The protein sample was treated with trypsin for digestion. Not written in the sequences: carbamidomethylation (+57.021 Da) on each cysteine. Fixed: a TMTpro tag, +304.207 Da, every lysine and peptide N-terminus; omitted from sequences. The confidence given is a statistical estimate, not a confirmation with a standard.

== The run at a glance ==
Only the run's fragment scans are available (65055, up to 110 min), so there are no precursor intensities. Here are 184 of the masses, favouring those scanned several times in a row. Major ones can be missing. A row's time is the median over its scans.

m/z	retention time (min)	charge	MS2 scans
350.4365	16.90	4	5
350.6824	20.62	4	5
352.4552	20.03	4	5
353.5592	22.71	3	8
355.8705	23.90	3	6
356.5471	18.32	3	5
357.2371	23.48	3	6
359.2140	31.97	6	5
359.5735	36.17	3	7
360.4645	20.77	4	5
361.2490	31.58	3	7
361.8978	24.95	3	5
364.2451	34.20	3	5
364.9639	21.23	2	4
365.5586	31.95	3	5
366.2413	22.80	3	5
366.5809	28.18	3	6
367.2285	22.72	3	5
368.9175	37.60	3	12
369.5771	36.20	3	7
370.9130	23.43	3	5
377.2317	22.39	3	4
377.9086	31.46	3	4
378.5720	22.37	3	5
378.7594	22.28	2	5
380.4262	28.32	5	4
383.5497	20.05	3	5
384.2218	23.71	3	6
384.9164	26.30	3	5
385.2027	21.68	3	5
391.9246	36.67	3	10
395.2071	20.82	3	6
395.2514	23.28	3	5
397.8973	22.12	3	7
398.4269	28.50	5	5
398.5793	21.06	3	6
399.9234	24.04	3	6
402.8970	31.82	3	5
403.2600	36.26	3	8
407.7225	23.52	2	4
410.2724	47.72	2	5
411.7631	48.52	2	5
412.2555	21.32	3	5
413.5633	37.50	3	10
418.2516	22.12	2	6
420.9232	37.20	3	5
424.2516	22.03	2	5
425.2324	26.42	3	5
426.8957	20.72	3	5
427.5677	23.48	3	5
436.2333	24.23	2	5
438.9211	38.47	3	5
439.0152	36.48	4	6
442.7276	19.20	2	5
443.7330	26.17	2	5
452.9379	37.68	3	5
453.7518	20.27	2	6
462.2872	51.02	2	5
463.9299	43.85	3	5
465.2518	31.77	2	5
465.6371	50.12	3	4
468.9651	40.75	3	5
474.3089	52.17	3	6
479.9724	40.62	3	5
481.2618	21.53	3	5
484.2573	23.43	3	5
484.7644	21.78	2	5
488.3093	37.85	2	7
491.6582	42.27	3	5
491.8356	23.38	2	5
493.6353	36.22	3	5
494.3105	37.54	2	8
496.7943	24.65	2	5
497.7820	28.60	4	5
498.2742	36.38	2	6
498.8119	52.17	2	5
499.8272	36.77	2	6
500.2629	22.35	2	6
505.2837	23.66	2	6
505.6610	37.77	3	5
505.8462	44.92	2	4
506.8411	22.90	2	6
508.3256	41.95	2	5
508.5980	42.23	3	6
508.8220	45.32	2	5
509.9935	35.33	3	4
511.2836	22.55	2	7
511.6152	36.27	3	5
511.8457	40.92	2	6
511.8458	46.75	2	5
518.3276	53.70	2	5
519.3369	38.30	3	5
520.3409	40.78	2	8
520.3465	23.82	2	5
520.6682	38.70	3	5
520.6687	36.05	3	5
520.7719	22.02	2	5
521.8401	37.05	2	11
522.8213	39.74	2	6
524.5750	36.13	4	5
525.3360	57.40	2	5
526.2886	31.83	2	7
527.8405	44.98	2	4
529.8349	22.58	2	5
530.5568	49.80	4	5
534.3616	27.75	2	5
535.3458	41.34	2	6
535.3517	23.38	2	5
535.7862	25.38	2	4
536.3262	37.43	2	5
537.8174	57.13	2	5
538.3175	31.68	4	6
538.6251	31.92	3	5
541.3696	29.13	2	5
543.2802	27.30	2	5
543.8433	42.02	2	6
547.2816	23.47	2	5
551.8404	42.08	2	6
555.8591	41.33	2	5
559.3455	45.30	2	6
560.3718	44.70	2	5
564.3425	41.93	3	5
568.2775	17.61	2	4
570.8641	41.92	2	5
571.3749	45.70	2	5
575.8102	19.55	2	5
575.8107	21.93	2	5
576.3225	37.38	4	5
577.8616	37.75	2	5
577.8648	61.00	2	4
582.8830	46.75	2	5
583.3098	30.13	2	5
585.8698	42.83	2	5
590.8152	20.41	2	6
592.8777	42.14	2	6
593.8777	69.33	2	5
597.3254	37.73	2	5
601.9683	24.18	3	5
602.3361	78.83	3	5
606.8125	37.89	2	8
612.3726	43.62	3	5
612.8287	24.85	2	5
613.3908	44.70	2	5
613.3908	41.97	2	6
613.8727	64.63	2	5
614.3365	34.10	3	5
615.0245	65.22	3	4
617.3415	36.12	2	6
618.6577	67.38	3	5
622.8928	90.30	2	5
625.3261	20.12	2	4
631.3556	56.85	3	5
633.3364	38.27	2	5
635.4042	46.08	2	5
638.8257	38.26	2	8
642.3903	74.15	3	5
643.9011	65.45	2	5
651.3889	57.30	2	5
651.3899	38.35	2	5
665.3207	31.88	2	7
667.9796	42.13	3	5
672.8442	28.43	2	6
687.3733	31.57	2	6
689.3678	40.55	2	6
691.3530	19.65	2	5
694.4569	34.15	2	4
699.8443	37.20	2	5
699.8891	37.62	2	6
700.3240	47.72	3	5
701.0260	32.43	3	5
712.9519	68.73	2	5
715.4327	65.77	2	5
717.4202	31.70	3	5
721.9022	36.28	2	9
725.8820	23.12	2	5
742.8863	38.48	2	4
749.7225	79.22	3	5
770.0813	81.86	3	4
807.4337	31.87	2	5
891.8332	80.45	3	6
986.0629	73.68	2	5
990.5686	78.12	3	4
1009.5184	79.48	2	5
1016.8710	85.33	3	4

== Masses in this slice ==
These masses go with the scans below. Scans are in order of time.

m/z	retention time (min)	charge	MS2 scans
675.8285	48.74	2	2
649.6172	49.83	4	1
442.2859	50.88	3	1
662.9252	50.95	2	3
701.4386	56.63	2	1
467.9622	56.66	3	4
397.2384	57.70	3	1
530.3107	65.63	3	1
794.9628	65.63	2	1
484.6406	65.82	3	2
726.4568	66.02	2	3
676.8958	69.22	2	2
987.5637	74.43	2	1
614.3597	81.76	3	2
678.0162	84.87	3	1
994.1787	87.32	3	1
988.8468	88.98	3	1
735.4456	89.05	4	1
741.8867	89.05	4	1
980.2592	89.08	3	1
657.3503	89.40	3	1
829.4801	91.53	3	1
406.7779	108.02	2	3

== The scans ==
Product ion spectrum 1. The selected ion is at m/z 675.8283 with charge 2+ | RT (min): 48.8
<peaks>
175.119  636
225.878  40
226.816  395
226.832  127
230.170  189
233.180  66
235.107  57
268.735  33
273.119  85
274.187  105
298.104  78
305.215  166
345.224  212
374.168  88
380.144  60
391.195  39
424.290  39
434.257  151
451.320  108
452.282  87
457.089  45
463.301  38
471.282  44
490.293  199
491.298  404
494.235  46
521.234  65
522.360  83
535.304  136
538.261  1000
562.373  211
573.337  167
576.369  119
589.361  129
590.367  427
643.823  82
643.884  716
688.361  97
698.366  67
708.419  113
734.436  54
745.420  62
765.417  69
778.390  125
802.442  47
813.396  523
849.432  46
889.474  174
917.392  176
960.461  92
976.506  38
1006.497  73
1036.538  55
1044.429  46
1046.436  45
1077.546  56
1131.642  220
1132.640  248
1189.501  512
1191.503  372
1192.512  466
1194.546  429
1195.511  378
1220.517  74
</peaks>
Interpreted peaks:
- y1, 175.12
- y3, 391.20
- y4, 538.26
- y7, 917.39
- b1, 434.26
- b2, 535.30
- b3, 698.37
- b4, 813.40
- b5, 960.46
- y2-NH3, 273.12
- y3-NH3, 374.17
- y4-NH3, 521.23
- int TYD, 380.14
- intact tag, 305.22
Sequences that fit:
1) ETYDFTDR, 99%

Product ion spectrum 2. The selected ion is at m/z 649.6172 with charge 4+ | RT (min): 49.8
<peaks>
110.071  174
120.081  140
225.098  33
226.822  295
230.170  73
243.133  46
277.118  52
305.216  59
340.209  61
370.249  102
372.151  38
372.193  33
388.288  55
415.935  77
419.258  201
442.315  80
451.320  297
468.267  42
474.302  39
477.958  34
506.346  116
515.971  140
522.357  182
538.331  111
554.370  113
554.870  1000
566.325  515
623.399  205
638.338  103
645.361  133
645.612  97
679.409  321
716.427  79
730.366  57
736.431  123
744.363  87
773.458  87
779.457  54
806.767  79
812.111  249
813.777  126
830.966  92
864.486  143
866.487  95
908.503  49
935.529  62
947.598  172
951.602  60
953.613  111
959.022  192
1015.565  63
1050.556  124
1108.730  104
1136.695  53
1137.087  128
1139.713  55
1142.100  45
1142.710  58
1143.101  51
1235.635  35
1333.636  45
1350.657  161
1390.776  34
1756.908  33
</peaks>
Interpreted peaks:
- y1, 451.32
- y2^2, 442.32
- y3^2, 506.35
- y4, 1108.73
- y4^2, 554.87
- y4^3, 370.25
- y5^2, 623.40
- y5^3, 415.94
- y7^2, 716.43
- y7^3, 477.96
- y8^2, 773.46
- y8^3, 515.97
- y9^2, 830.97
- y10^2, 866.49
- y12^2, 959.02
- y13^2, 1015.57
- b1, 419.26
- b2, 566.33
- b3, 679.41
- b4, 736.43
- b5, 864.49
- b6, 935.53
- b7, 1050.56
- b9, 1235.64
- b10, 1350.66
- b11^2, 744.36
- b10-NH3, 1333.64
- a2, 538.33
- prec-NH3^4, 645.36
- int GQAD, 372.15
- imm(H), 110.07
- imm(F), 120.08
- intact tag, 305.22
- prec-NH3^4 M+1, 645.61
Sequences that fit:
1) NFIGQADNADHPQKK, 99%

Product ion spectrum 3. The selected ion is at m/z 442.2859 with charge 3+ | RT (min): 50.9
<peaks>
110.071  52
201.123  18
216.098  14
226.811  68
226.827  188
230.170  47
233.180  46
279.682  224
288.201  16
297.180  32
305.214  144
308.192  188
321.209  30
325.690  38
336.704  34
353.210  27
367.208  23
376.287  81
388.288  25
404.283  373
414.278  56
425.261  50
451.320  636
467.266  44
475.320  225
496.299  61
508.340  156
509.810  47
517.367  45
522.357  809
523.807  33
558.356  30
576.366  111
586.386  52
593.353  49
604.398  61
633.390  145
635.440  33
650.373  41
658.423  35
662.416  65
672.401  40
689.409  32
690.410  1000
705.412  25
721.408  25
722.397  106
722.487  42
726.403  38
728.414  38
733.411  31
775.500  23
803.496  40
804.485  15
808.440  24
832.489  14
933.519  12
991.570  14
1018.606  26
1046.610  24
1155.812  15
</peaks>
Interpreted peaks:
- y1, 451.32
- y2, 522.36
- y3, 635.44
- b1, 404.28
- b2, 475.32
- b3, 576.37
- b4, 633.39
- b5, 690.41
- b6, 803.50
- b3-H2O, 558.36
- b5-H2O, 672.40
- a1, 376.29
- a5, 662.42
- a6, 775.50
- int TGG, 216.10
- intact tag, 305.21
Sequences that fit:
1) VATGGIAK, 99%
Probably mixed in: VLSAGPAHLR [z=3] - y2 288.20, y3 425.26, y4 496.30, b2 517.37, y5 593.35, b3 604.40, y6 650.37, y7 721.41, y8 808.44

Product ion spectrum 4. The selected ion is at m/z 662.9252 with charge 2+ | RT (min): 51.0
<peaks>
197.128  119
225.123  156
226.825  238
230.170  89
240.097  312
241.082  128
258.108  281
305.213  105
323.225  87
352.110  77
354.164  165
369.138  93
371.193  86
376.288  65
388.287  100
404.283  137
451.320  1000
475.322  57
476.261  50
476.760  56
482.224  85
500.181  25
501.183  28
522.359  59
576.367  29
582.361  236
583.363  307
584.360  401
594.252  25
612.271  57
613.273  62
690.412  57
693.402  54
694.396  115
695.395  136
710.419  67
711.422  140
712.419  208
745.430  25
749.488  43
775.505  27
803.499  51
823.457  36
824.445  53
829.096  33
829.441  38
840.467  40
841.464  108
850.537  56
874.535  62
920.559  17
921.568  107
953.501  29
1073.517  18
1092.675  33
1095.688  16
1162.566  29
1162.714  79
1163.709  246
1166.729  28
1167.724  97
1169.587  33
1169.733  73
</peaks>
The same neutral mass as scan 3, at another charge and at about the same time. Shared peaks include that scan's b1, b2, b3, b5, b6, y1 and y2.
Interpreted peaks:
- y1, 451.32
- y2, 522.36
- y5, 749.49
- y6, 850.54
- y7, 921.57
- b1, 404.28
- b2, 475.32
- b3, 576.37
- b5, 690.41
- b6, 803.50
- b7, 874.54
- a1, 376.29
- a6, 775.51
- intact tag, 305.21
Sequences that fit:
1) VATGGIAK, 99%

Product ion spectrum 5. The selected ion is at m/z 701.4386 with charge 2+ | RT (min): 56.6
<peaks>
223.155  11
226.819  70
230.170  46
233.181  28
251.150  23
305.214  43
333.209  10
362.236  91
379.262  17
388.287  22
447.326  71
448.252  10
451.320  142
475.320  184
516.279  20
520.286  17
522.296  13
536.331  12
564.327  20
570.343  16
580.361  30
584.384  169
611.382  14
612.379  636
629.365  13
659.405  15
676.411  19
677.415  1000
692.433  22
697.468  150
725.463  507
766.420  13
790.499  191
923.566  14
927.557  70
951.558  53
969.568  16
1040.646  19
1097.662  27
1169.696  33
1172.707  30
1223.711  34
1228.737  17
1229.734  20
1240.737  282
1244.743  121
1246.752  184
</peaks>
Interpreted peaks:
- y1, 451.32
- y2, 580.36
- y3, 677.42
- y4, 790.50
- y5, 927.56
- y6, 1040.65
- b1, 362.24
- b2, 475.32
- b3, 612.38
- b4, 725.46
- b6, 951.56
- y3-H2O, 659.41
- a2, 447.33
- a3, 584.38
- a4, 697.47
- a6, 923.57
- prec-H2O^2, 692.43
- int LH-CO, 223.16
- int LH, 251.15
- intact tag, 305.21
Sequences that fit:
1) GLHLPEK, 99%

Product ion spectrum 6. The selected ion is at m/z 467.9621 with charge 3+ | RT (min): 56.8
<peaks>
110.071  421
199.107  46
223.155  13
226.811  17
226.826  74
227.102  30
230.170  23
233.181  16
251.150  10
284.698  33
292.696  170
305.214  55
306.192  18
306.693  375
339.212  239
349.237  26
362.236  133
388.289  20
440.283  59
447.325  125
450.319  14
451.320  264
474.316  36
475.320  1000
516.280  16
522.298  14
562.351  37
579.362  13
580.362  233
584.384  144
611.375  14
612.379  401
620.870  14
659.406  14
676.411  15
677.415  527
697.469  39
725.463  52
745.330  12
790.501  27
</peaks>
Same neutral mass as scan 5, in a different charge state and at about the same time. Shared peaks include scan 5's b1, b2, b3, b4, y1, y2, y3 and y4.
Interpreted peaks:
- y1, 451.32
- y2, 580.36
- y3, 677.42
- y3^2, 339.21
- y4, 790.50
- b1, 362.24
- b2, 475.32
- b3, 612.38
- b3^2, 306.69
- b4, 725.46
- y2-H2O, 562.35
- y3-H2O, 659.41
- a2, 447.33
- a3, 584.38
- a4, 697.47
- int PE-CO, 199.11
- int LH-CO, 223.16
- int PE, 227.10
- int LH, 251.15
- imm(H), 110.07
- intact tag, 305.21
Sequences that fit:
1) GLHLPEK, 99%

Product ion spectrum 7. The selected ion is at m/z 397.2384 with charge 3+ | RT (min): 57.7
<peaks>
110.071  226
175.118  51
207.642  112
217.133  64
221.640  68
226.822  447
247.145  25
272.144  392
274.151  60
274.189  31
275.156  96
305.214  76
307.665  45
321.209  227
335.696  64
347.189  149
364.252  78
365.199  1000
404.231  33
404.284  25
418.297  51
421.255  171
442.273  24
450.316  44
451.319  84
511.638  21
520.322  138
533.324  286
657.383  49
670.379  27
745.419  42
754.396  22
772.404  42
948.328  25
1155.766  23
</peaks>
Interpreted peaks:
- y1, 175.12
- y2, 274.19
- y3, 421.26
- y4, 520.32
- y5, 657.38
- y6, 772.40
- b1, 418.30
- b2, 533.32
- b3, 670.38
- b3^2, 335.70
- y3-NH3, 404.23
- y6-H2O, 754.40
- imm(H), 110.07
- intact tag, 305.21
Sequences that fit:
1) LDHVFVR, 99%

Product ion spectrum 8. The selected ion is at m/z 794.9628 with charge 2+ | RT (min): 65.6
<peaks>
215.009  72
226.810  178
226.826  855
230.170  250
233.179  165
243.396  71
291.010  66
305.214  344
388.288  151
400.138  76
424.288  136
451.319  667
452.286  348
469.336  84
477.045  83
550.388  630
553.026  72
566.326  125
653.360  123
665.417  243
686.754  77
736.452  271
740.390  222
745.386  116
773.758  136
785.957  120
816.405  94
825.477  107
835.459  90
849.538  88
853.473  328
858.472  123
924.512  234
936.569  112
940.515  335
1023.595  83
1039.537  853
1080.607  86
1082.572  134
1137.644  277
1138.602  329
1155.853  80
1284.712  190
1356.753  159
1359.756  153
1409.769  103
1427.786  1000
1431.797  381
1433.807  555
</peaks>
Interpreted peaks:
- y1, 451.32
- y2, 550.39
- y3, 665.42
- y4, 736.45
- y5, 849.54
- y6, 936.57
- y7, 1023.60
- y9, 1137.64
- b1, 452.29
- b3, 566.33
- b4, 653.36
- b5, 740.39
- b6, 853.47
- b7, 924.51
- b8, 1039.54
- b9, 1138.60
- b6-H2O, 835.46
- a1, 424.29
- a6, 825.48
- prec-H2O^2, 785.96
- intact tag, 305.21
Sequences that fit:
1) FGGSSLADVK, 99%

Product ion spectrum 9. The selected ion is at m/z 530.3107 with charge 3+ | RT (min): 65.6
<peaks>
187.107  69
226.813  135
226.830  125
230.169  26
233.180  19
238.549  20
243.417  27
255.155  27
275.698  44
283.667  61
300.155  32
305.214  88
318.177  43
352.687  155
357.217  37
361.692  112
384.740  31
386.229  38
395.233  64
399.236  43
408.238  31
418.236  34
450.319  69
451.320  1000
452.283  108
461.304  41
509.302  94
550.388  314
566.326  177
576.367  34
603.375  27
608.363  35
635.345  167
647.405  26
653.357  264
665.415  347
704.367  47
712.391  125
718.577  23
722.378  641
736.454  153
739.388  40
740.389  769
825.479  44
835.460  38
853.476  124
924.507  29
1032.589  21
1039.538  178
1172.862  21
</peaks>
Same neutral mass as scan 8, in a different charge state and at about the same time. The peaks in common include scan 8's b5, b6, b7, b8, y1, y2, y3 and y4.
Interpreted peaks:
- y1, 451.32
- y2, 550.39
- y2^2, 275.70
- y3, 665.42
- y4, 736.45
- b1, 452.28
- b2, 509.30
- b3, 566.33
- b4, 653.36
- b5, 740.39
- b6, 853.48
- b7, 924.51
- b8, 1039.54
- y3-H2O, 647.41
- b4-H2O, 635.35
- b5-H2O, 722.38
- b6-H2O, 835.46
- a5, 712.39
- a6, 825.48
- int LAD, 300.16
- intact tag, 305.21
Sequences that fit:
1) FGGSSLADVK, 99%

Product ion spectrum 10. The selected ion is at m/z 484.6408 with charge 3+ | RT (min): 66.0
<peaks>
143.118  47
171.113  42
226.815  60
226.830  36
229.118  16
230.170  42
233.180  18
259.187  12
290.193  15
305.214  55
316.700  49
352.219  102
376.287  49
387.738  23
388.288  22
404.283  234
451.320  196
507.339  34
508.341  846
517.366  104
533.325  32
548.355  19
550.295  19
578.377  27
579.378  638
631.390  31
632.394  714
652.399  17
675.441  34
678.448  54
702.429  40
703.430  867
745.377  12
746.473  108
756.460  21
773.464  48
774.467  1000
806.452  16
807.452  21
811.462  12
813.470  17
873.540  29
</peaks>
Interpreted peaks:
- y1, 451.32
- y2, 508.34
- y3, 579.38
- y3^2, 290.19
- y4, 678.45
- b1, 404.28
- b2, 517.37
- b3, 632.39
- b4, 703.43
- b5, 774.47
- b6, 873.54
- b5-H2O, 756.46
- a1, 376.29
- a5, 746.47
- int AV-CO, 143.12
- int AV, 171.11
- int LD, 229.12
- intact tag, 305.21
Sequences that fit:
1) VLDAAVAGK, 99%

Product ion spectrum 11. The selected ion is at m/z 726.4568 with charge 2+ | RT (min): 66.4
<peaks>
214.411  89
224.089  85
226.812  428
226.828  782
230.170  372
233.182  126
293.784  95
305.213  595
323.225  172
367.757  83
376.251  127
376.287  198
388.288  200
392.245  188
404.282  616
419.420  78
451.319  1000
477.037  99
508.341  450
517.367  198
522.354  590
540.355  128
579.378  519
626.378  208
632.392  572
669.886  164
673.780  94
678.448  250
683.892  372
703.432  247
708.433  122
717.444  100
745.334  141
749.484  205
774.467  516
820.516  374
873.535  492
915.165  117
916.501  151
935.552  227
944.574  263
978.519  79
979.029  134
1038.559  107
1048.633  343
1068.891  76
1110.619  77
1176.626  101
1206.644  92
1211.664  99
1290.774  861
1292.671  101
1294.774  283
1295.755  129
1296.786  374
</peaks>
The same neutral mass as scan 10, in a different charge state and at about the same time. Recurring here: scan 10's b3, b4, b5, b6, y1, y2, y3 and y4.
Interpreted peaks:
- y1, 451.32
- y2, 508.34
- y3, 579.38
- y4, 678.45
- y5, 749.48
- y6, 820.52
- y7, 935.55
- y8, 1048.63
- b1, 404.28
- b2, 517.37
- b3, 632.39
- b4, 703.43
- b5, 774.47
- b6, 873.54
- b7, 944.57
- a1, 376.29
- intact tag, 305.21
Sequences that fit:
1) VLDAAVAGK, 99%

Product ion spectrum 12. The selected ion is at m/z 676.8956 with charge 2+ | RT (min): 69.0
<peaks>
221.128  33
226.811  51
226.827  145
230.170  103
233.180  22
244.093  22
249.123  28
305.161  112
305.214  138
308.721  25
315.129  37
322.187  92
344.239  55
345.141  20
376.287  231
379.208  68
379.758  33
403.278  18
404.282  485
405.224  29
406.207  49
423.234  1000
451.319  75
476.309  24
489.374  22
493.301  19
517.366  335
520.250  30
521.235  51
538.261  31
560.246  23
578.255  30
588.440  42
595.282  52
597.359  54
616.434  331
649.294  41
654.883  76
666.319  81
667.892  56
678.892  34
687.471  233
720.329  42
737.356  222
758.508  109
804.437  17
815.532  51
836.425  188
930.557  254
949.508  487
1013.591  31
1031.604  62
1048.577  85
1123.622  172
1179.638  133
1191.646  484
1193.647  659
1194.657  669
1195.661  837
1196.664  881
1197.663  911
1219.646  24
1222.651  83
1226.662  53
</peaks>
Interpreted peaks:
- y2, 322.19
- y3, 423.23
- y4, 538.26
- y5, 595.28
- y6, 666.32
- y7, 737.36
- y8, 836.43
- y9, 949.51
- b1, 404.28
- b2, 517.37
- b3, 616.43
- b4, 687.47
- b5, 758.51
- b6, 815.53
- b7, 930.56
- b8, 1031.60
- y2-NH3, 305.16
- y3-H2O, 405.22
- y3-NH3, 406.21
- y4-H2O, 520.25
- y4-NH3, 521.24
- y5-NH3, 578.26
- y6-NH3, 649.29
- y7-NH3, 720.33
- b8-H2O, 1013.59
- a1, 376.29
- a2, 489.37
- a3, 588.44
- prec-H2O^2, 667.89
- int TF-CO, 221.13
- int AGD, 244.09
- int TF, 249.12
- int AAGD, 315.13
- int AGDT, 345.14
- intact tag, 305.21
Sequences that fit:
1) VLVAAGDTFR, 99%

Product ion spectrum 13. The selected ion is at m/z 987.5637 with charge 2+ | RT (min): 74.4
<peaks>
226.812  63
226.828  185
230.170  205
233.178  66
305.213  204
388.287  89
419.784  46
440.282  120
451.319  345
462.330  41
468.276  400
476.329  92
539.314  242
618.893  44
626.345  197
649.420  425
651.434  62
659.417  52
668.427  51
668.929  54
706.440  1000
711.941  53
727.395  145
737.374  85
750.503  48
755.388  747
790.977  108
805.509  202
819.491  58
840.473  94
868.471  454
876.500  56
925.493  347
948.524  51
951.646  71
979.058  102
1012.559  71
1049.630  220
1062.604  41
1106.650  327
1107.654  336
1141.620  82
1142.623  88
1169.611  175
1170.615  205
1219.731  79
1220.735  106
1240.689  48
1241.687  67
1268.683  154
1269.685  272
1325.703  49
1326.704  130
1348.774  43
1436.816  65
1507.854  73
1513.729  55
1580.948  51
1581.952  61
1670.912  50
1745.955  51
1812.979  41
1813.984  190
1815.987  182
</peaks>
Interpreted peaks:
- y1, 451.32
- y3, 649.42
- y4, 706.44
- y5, 805.51
- y7, 1049.63
- y8, 1106.65
- y9, 1219.73
- y10, 1348.77
- b1, 468.28
- b2, 539.31
- b3, 626.35
- b4, 755.39
- b5, 868.47
- b6, 925.49
- b8, 1169.61
- b9, 1268.68
- b10, 1325.70
- b4-H2O, 737.37
- a1, 440.28
- a4, 727.40
- a5, 840.47
- a8, 1141.62
- a9, 1240.69
- intact tag, 305.21
- y8 M+1, 1107.65
- a8 M+1, 1142.62
- b8 M+1, 1170.62
- y9 M+1, 1220.74
- a9 M+1, 1241.69
Sequences that fit:
1) YASEIGPFVGPTK, 99%

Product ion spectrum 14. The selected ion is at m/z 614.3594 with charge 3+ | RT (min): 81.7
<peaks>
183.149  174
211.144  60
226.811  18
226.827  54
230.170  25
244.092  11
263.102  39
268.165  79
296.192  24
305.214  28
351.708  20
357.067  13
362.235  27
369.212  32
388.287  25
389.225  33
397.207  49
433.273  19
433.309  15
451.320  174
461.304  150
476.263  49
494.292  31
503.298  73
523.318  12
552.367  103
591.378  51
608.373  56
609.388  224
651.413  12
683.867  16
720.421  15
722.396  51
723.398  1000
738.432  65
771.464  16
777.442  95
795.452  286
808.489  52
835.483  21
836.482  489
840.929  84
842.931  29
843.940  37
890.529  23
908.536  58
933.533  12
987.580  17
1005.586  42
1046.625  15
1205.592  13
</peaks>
Interpreted peaks:
- y1, 451.32
- y2, 552.37
- y3, 609.39
- y4, 738.43
- y5, 795.45
- y6, 908.54
- y7, 1005.59
- y7^2, 503.30
- b1, 362.24
- b2, 461.30
- b3, 608.37
- b4, 723.40
- b5, 836.48
- b6, 933.53
- b7, 1046.63
- y3-H2O, 591.38
- y3-H2O^2, 296.19
- y4-H2O, 720.42
- y5-H2O, 777.44
- y5-H2O^2, 389.23
- y6-H2O, 890.53
- y7-H2O, 987.58
- y7-H2O^2, 494.29
- a2, 433.31
- a5, 808.49
- int IP-CO, 183.15
- int IP, 211.14
- int GEG, 244.09
- int FD, 263.10
- int PIG, 268.17
- int PIGE, 397.21
- intact tag, 305.21
Sequences that fit:
1) GVFDIPIGEGTK, 99%

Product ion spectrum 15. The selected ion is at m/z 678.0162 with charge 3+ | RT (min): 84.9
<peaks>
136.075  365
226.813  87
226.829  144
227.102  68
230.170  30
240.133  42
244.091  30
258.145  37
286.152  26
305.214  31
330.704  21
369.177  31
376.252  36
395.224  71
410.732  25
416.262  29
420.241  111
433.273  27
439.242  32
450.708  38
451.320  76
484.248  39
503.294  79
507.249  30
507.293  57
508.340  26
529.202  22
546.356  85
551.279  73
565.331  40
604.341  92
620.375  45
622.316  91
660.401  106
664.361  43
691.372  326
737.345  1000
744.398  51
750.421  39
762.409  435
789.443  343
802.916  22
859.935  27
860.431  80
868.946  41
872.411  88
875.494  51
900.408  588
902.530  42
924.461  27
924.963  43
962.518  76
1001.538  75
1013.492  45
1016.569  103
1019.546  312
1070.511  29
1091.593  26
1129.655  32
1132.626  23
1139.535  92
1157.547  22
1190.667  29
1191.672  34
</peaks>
Interpreted peaks:
- y3, 416.26
- y4, 503.29
- y5, 604.34
- y6, 691.37
- y7, 762.41
- y8, 875.49
- y9, 962.52
- y10, 1019.55
- y11, 1132.63
- b1, 420.24
- b2, 551.28
- b3, 622.32
- b4, 737.35
- b5, 900.41
- b6, 1013.49
- b7, 1070.51
- b8, 1157.55
- y2-NH3, 286.15
- y7-H2O, 744.40
- y10-H2O, 1001.54
- b8-H2O, 1139.54
- a5, 872.41
- int IGS-H2O, 240.13
- int IGS, 258.15
- imm(Y), 136.08
- intact tag, 305.21
Sequences that fit:
1) DMADYIGSLASTSLQR, 99%

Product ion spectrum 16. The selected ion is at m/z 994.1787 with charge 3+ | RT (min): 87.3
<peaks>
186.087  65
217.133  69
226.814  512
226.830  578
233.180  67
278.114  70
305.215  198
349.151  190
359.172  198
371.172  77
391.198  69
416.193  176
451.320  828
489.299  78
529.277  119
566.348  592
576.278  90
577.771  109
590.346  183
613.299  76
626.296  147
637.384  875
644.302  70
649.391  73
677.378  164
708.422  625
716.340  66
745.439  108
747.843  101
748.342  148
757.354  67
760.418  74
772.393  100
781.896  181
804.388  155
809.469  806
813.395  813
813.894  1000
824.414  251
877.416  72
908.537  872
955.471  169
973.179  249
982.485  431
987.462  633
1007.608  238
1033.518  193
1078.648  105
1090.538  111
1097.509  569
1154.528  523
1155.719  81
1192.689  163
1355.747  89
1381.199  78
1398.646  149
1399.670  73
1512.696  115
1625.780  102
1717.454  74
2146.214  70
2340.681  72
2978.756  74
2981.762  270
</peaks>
Interpreted peaks:
- y1, 451.32
- y2, 566.35
- y3, 637.38
- y4, 708.42
- y5, 809.47
- y6, 908.54
- y7, 1007.61
- y8, 1078.65
- y9, 1192.69
- y10, 1355.75
- b2, 489.30
- b3, 590.35
- b4, 677.38
- b5, 824.41
- b7, 982.49
- b8, 1097.51
- b9, 1154.53
- b11, 1398.65
- b12, 1512.70
- b13, 1625.78
- b5-CH4SO, 760.42
- b8-CH4SO, 1033.52
- b9-CH4SO, 1090.54
- int NA, 186.09
- int YN, 278.11
- int YNA, 349.15
- int PFN, 359.17
- int NLY, 391.20
- int GPFN, 416.19
- intact tag, 305.22
Sequences that fit:
1) PSTSM[+15.9949]SADGPFNLYNAVVTAADK, 99%

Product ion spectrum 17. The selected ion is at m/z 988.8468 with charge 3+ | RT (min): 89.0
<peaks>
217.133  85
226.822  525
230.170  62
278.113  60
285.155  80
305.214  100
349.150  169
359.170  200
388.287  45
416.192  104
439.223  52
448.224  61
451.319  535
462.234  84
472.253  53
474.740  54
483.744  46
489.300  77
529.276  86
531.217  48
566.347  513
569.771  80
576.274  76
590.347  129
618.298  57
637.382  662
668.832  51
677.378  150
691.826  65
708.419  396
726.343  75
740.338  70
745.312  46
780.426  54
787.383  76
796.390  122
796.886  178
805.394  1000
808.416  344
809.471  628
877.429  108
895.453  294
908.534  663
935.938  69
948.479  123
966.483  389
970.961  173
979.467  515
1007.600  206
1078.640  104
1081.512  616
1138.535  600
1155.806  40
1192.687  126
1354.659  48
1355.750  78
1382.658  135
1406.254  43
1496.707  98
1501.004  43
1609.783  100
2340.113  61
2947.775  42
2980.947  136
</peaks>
Against scan 16, the neutral mass is about 16.00 Da lighter. Shared peaks include scan 16's y3, y4, y5, y6, y7, y8, y9 and y10. Shifted by that mass: scan 16's b5 to 808.42, b7 to 966.48, b8 to 1081.51, b9 to 1138.54, b11 to 1382.66.
Interpreted peaks:
- y1, 451.32
- y2, 566.35
- y3, 637.38
- y4, 708.42
- y5, 809.47
- y6, 908.53
- y7, 1007.60
- y8, 1078.64
- y9, 1192.69
- y10, 1355.75
- b2, 489.30
- b3, 590.35
- b4, 677.38
- b5, 808.42
- b6, 895.45
- b7, 966.48
- b8, 1081.51
- b9, 1138.54
- b11, 1382.66
- b12, 1496.71
- b13, 1609.78
- b7-H2O, 948.48
- a5, 780.43
- a11, 1354.66
- int YN, 278.11
- int NAV, 285.16
- int YNA, 349.15
- int PFN, 359.17
- int GPFN, 416.19
- int LYNA, 462.23
- int PFNL, 472.25
- intact tag, 305.21
Sequences that fit:
1) PSTSMSADGPFNLYNAVVTAADK, 99%

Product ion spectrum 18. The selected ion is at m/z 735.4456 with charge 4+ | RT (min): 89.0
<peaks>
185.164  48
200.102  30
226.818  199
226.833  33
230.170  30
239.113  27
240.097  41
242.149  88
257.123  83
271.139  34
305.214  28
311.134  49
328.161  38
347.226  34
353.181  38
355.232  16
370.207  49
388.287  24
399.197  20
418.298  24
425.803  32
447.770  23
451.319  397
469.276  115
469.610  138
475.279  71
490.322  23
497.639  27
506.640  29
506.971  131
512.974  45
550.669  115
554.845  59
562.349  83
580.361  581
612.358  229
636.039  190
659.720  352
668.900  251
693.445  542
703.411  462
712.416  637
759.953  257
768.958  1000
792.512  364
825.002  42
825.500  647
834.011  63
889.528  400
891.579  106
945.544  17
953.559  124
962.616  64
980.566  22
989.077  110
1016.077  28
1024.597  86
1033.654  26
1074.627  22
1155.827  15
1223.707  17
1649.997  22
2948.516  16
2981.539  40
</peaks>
Interpreted peaks:
- y1, 451.32
- y2, 580.36
- y3, 693.45
- y3^2, 347.23
- y4, 792.51
- y5, 891.58
- y6, 962.62
- y7, 1033.65
- y15^2, 980.57
- b1, 418.30
- b2^2, 425.80
- b3^2, 490.32
- b4^2, 554.85
- b5, 1223.71
- b5^2, 612.36
- b6^2, 668.90
- b7^2, 712.42
- b8^2, 768.96
- b9, 1650.00
- b9^2, 825.50
- b10^2, 889.53
- b11^2, 953.56
- b12^2, 989.08
- b13^2, 1024.60
- y2-H2O, 562.35
- b7-H2O^2, 703.41
- b8-H2O^2, 759.95
- b13-NH3^2, 1016.08
- int QA, 200.10
- int LQ, 242.15
- int QQ, 257.12
- int QAA, 271.14
- int QQA, 328.16
- int LLQ, 355.23
- int LQQ, 370.21
- int QQAA, 399.20
- intact tag, 305.21
Sequences that fit:
1) IKEEDLSLLQQAAVVIEK, 99%

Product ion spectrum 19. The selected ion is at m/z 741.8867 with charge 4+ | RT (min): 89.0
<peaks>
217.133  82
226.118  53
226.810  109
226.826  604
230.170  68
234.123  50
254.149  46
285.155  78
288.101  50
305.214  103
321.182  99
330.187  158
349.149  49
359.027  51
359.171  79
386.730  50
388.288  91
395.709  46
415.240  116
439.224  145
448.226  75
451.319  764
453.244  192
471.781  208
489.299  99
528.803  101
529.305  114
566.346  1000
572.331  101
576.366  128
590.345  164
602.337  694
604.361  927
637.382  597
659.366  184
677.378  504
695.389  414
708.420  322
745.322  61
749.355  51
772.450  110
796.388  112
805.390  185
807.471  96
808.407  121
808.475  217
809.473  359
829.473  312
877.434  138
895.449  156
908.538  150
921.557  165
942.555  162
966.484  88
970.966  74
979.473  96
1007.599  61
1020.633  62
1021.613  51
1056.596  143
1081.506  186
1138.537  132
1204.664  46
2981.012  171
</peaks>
Same neutral mass as scan 17, at another charge and at about the same time. Recurring here: that scan's b9, y1, y2, y3, y4, y5, y6 and y7.
Interpreted peaks:
- y1, 451.32
- y2, 566.35
- y3, 637.38
- y4, 708.42
- y5, 809.47
- y6, 908.54
- y7, 1007.60
- b2, 489.30
- b3, 590.35
- b4, 677.38
- b6, 895.45
- b7, 966.48
- b8, 1081.51
- b9, 1138.54
- b3-H2O, 572.33
- b4-H2O, 659.37
- b6-H2O, 877.43
- int NAV, 285.16
- int YNA, 349.15
- int PFN, 359.17
- int PFNLYN, 749.36
- intact tag, 305.21
Sequences that fit:
1) PSTSMSADGPFNLYNAVVTAADK, 99%

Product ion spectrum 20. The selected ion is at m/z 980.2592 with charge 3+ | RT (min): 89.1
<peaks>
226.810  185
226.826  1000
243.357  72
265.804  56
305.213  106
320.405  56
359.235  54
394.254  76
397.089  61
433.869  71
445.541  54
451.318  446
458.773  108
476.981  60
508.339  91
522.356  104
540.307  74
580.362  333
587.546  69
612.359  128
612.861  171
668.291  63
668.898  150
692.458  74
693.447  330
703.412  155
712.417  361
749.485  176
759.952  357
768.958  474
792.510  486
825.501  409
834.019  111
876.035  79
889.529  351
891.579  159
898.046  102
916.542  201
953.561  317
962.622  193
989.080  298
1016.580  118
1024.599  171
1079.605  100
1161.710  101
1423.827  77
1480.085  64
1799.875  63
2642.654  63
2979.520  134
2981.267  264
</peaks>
The same neutral mass as scan 18, in a different charge state and at about the same time. The peaks in common include scan 18's b12^2, b13^2, y1, y2, y3, y4, y5 and y6.
Interpreted peaks:
- y1, 451.32
- y2, 580.36
- y3, 693.45
- y4, 792.51
- y5, 891.58
- y6, 962.62
- y8, 1161.71
- b5^2, 612.36
- b6^2, 668.90
- b7, 1423.83
- b7^2, 712.42
- b8^2, 768.96
- b9^2, 825.50
- b10^2, 889.53
- b11^2, 953.56
- b12^2, 989.08
- b13^2, 1024.60
- b7-H2O^2, 703.41
- b8-H2O^2, 759.95
- intact tag, 305.21
- b5^2 M+1, 612.86
Sequences that fit:
1) IKEEDLSLLQQAAVVIEK, 99%

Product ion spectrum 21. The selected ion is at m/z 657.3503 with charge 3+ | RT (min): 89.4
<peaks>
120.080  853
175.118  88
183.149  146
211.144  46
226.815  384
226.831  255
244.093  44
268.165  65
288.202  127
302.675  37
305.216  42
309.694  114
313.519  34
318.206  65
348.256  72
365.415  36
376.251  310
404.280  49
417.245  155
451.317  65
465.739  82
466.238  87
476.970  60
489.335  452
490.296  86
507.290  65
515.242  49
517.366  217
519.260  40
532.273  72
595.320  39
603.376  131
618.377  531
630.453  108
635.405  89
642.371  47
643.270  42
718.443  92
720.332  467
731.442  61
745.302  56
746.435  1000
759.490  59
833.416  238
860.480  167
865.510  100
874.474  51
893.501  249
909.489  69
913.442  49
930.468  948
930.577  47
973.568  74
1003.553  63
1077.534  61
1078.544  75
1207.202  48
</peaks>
Interpreted peaks:
- y1, 175.12
- y2, 288.20
- y3, 417.25
- y4, 532.27
- y6, 720.33
- y7, 833.42
- y8, 930.47
- y8^2, 465.74
- y9, 1077.53
- b1, 376.25
- b2, 489.34
- b3, 618.38
- b4, 746.44
- b5, 893.50
- y4-NH3, 515.24
- y8-NH3, 913.44
- a1, 348.26
- a4, 718.44
- a5, 865.51
- int PI-CO, 183.15
- int PI, 211.14
- int PIG, 268.17
- int PIGMDE, 643.27
- imm(F), 120.08
- intact tag, 305.22
- y8^2 M+1, 466.24
- y9 M+1, 1078.54
Sequences that fit:
1) AIEQFFPIGMDEIR, 99%

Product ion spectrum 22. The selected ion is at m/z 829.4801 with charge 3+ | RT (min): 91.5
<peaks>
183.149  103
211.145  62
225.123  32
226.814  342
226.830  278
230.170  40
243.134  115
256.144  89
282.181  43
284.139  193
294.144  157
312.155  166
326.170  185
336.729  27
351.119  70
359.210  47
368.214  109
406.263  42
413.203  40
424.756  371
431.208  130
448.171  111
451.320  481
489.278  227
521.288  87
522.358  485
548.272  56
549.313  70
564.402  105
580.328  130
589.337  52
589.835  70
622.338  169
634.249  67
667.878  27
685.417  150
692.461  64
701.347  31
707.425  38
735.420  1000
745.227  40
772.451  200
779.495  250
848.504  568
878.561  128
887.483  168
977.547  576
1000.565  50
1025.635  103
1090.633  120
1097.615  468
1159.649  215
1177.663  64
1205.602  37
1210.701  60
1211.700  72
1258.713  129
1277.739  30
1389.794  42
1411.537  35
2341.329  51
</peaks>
Interpreted peaks:
- y1, 451.32
- y2, 522.36
- y3, 685.42
- y4, 772.45
- y5, 887.48
- y6, 1000.57
- y7, 1097.62
- y7^2, 549.31
- y8, 1210.70
- b1, 406.26
- b2, 521.29
- b3, 622.34
- b4, 735.42
- b5, 848.50
- b6, 977.55
- b7, 1090.63
- b8, 1177.66
- b8-H2O, 1159.65
- b9-H2O, 1258.71
- a4, 707.43
- int LP-CO, 183.15
- int LP, 211.15
- int LE-H2O, 225.12
- int LE, 243.13
- int PLD, 326.17
- int PLDS, 413.20
- y8 M+1, 1211.70
Sequences that fit:
1) TDTLLEISVLPLDSYAK, 99%

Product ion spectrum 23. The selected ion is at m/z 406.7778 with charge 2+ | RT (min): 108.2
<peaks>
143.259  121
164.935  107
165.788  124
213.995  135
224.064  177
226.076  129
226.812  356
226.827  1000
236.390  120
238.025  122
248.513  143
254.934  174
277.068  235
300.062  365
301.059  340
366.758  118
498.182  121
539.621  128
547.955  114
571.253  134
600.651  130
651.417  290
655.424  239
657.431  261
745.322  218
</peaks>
Interpreted peaks: nothing assigned
Sequences that fit: none found

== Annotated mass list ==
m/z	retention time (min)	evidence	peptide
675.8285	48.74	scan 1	ETYDFTDR
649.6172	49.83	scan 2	NFIGQADNADHPQKK
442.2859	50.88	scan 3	VATGGIAK
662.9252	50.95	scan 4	VATGGIAK
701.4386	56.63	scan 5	GLHLPEK
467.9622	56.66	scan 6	GLHLPEK
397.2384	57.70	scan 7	LDHVFVR
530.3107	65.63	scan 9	FGGSSLADVK
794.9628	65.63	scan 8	FGGSSLADVK
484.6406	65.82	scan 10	VLDAAVAGK
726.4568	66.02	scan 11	VLDAAVAGK
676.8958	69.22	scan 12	VLVAAGDTFR
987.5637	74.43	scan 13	YASEIGPFVGPTK
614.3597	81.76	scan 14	GVFDIPIGEGTK
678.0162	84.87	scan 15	DMADYIGSLASTSLQR
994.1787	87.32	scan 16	PSTSM[+15.9949]SADGPFNLYNAVVTAADK
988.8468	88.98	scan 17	PSTSMSADGPFNLYNAVVTAADK
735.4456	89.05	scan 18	IKEEDLSLLQQAAVVIEK
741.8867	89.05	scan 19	PSTSMSADGPFNLYNAVVTAADK
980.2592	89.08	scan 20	IKEEDLSLLQQAAVVIEK
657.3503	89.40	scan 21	AIEQFFPIGMDEIR
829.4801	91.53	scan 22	TDTLLEISVLPLDSYAK
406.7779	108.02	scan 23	no label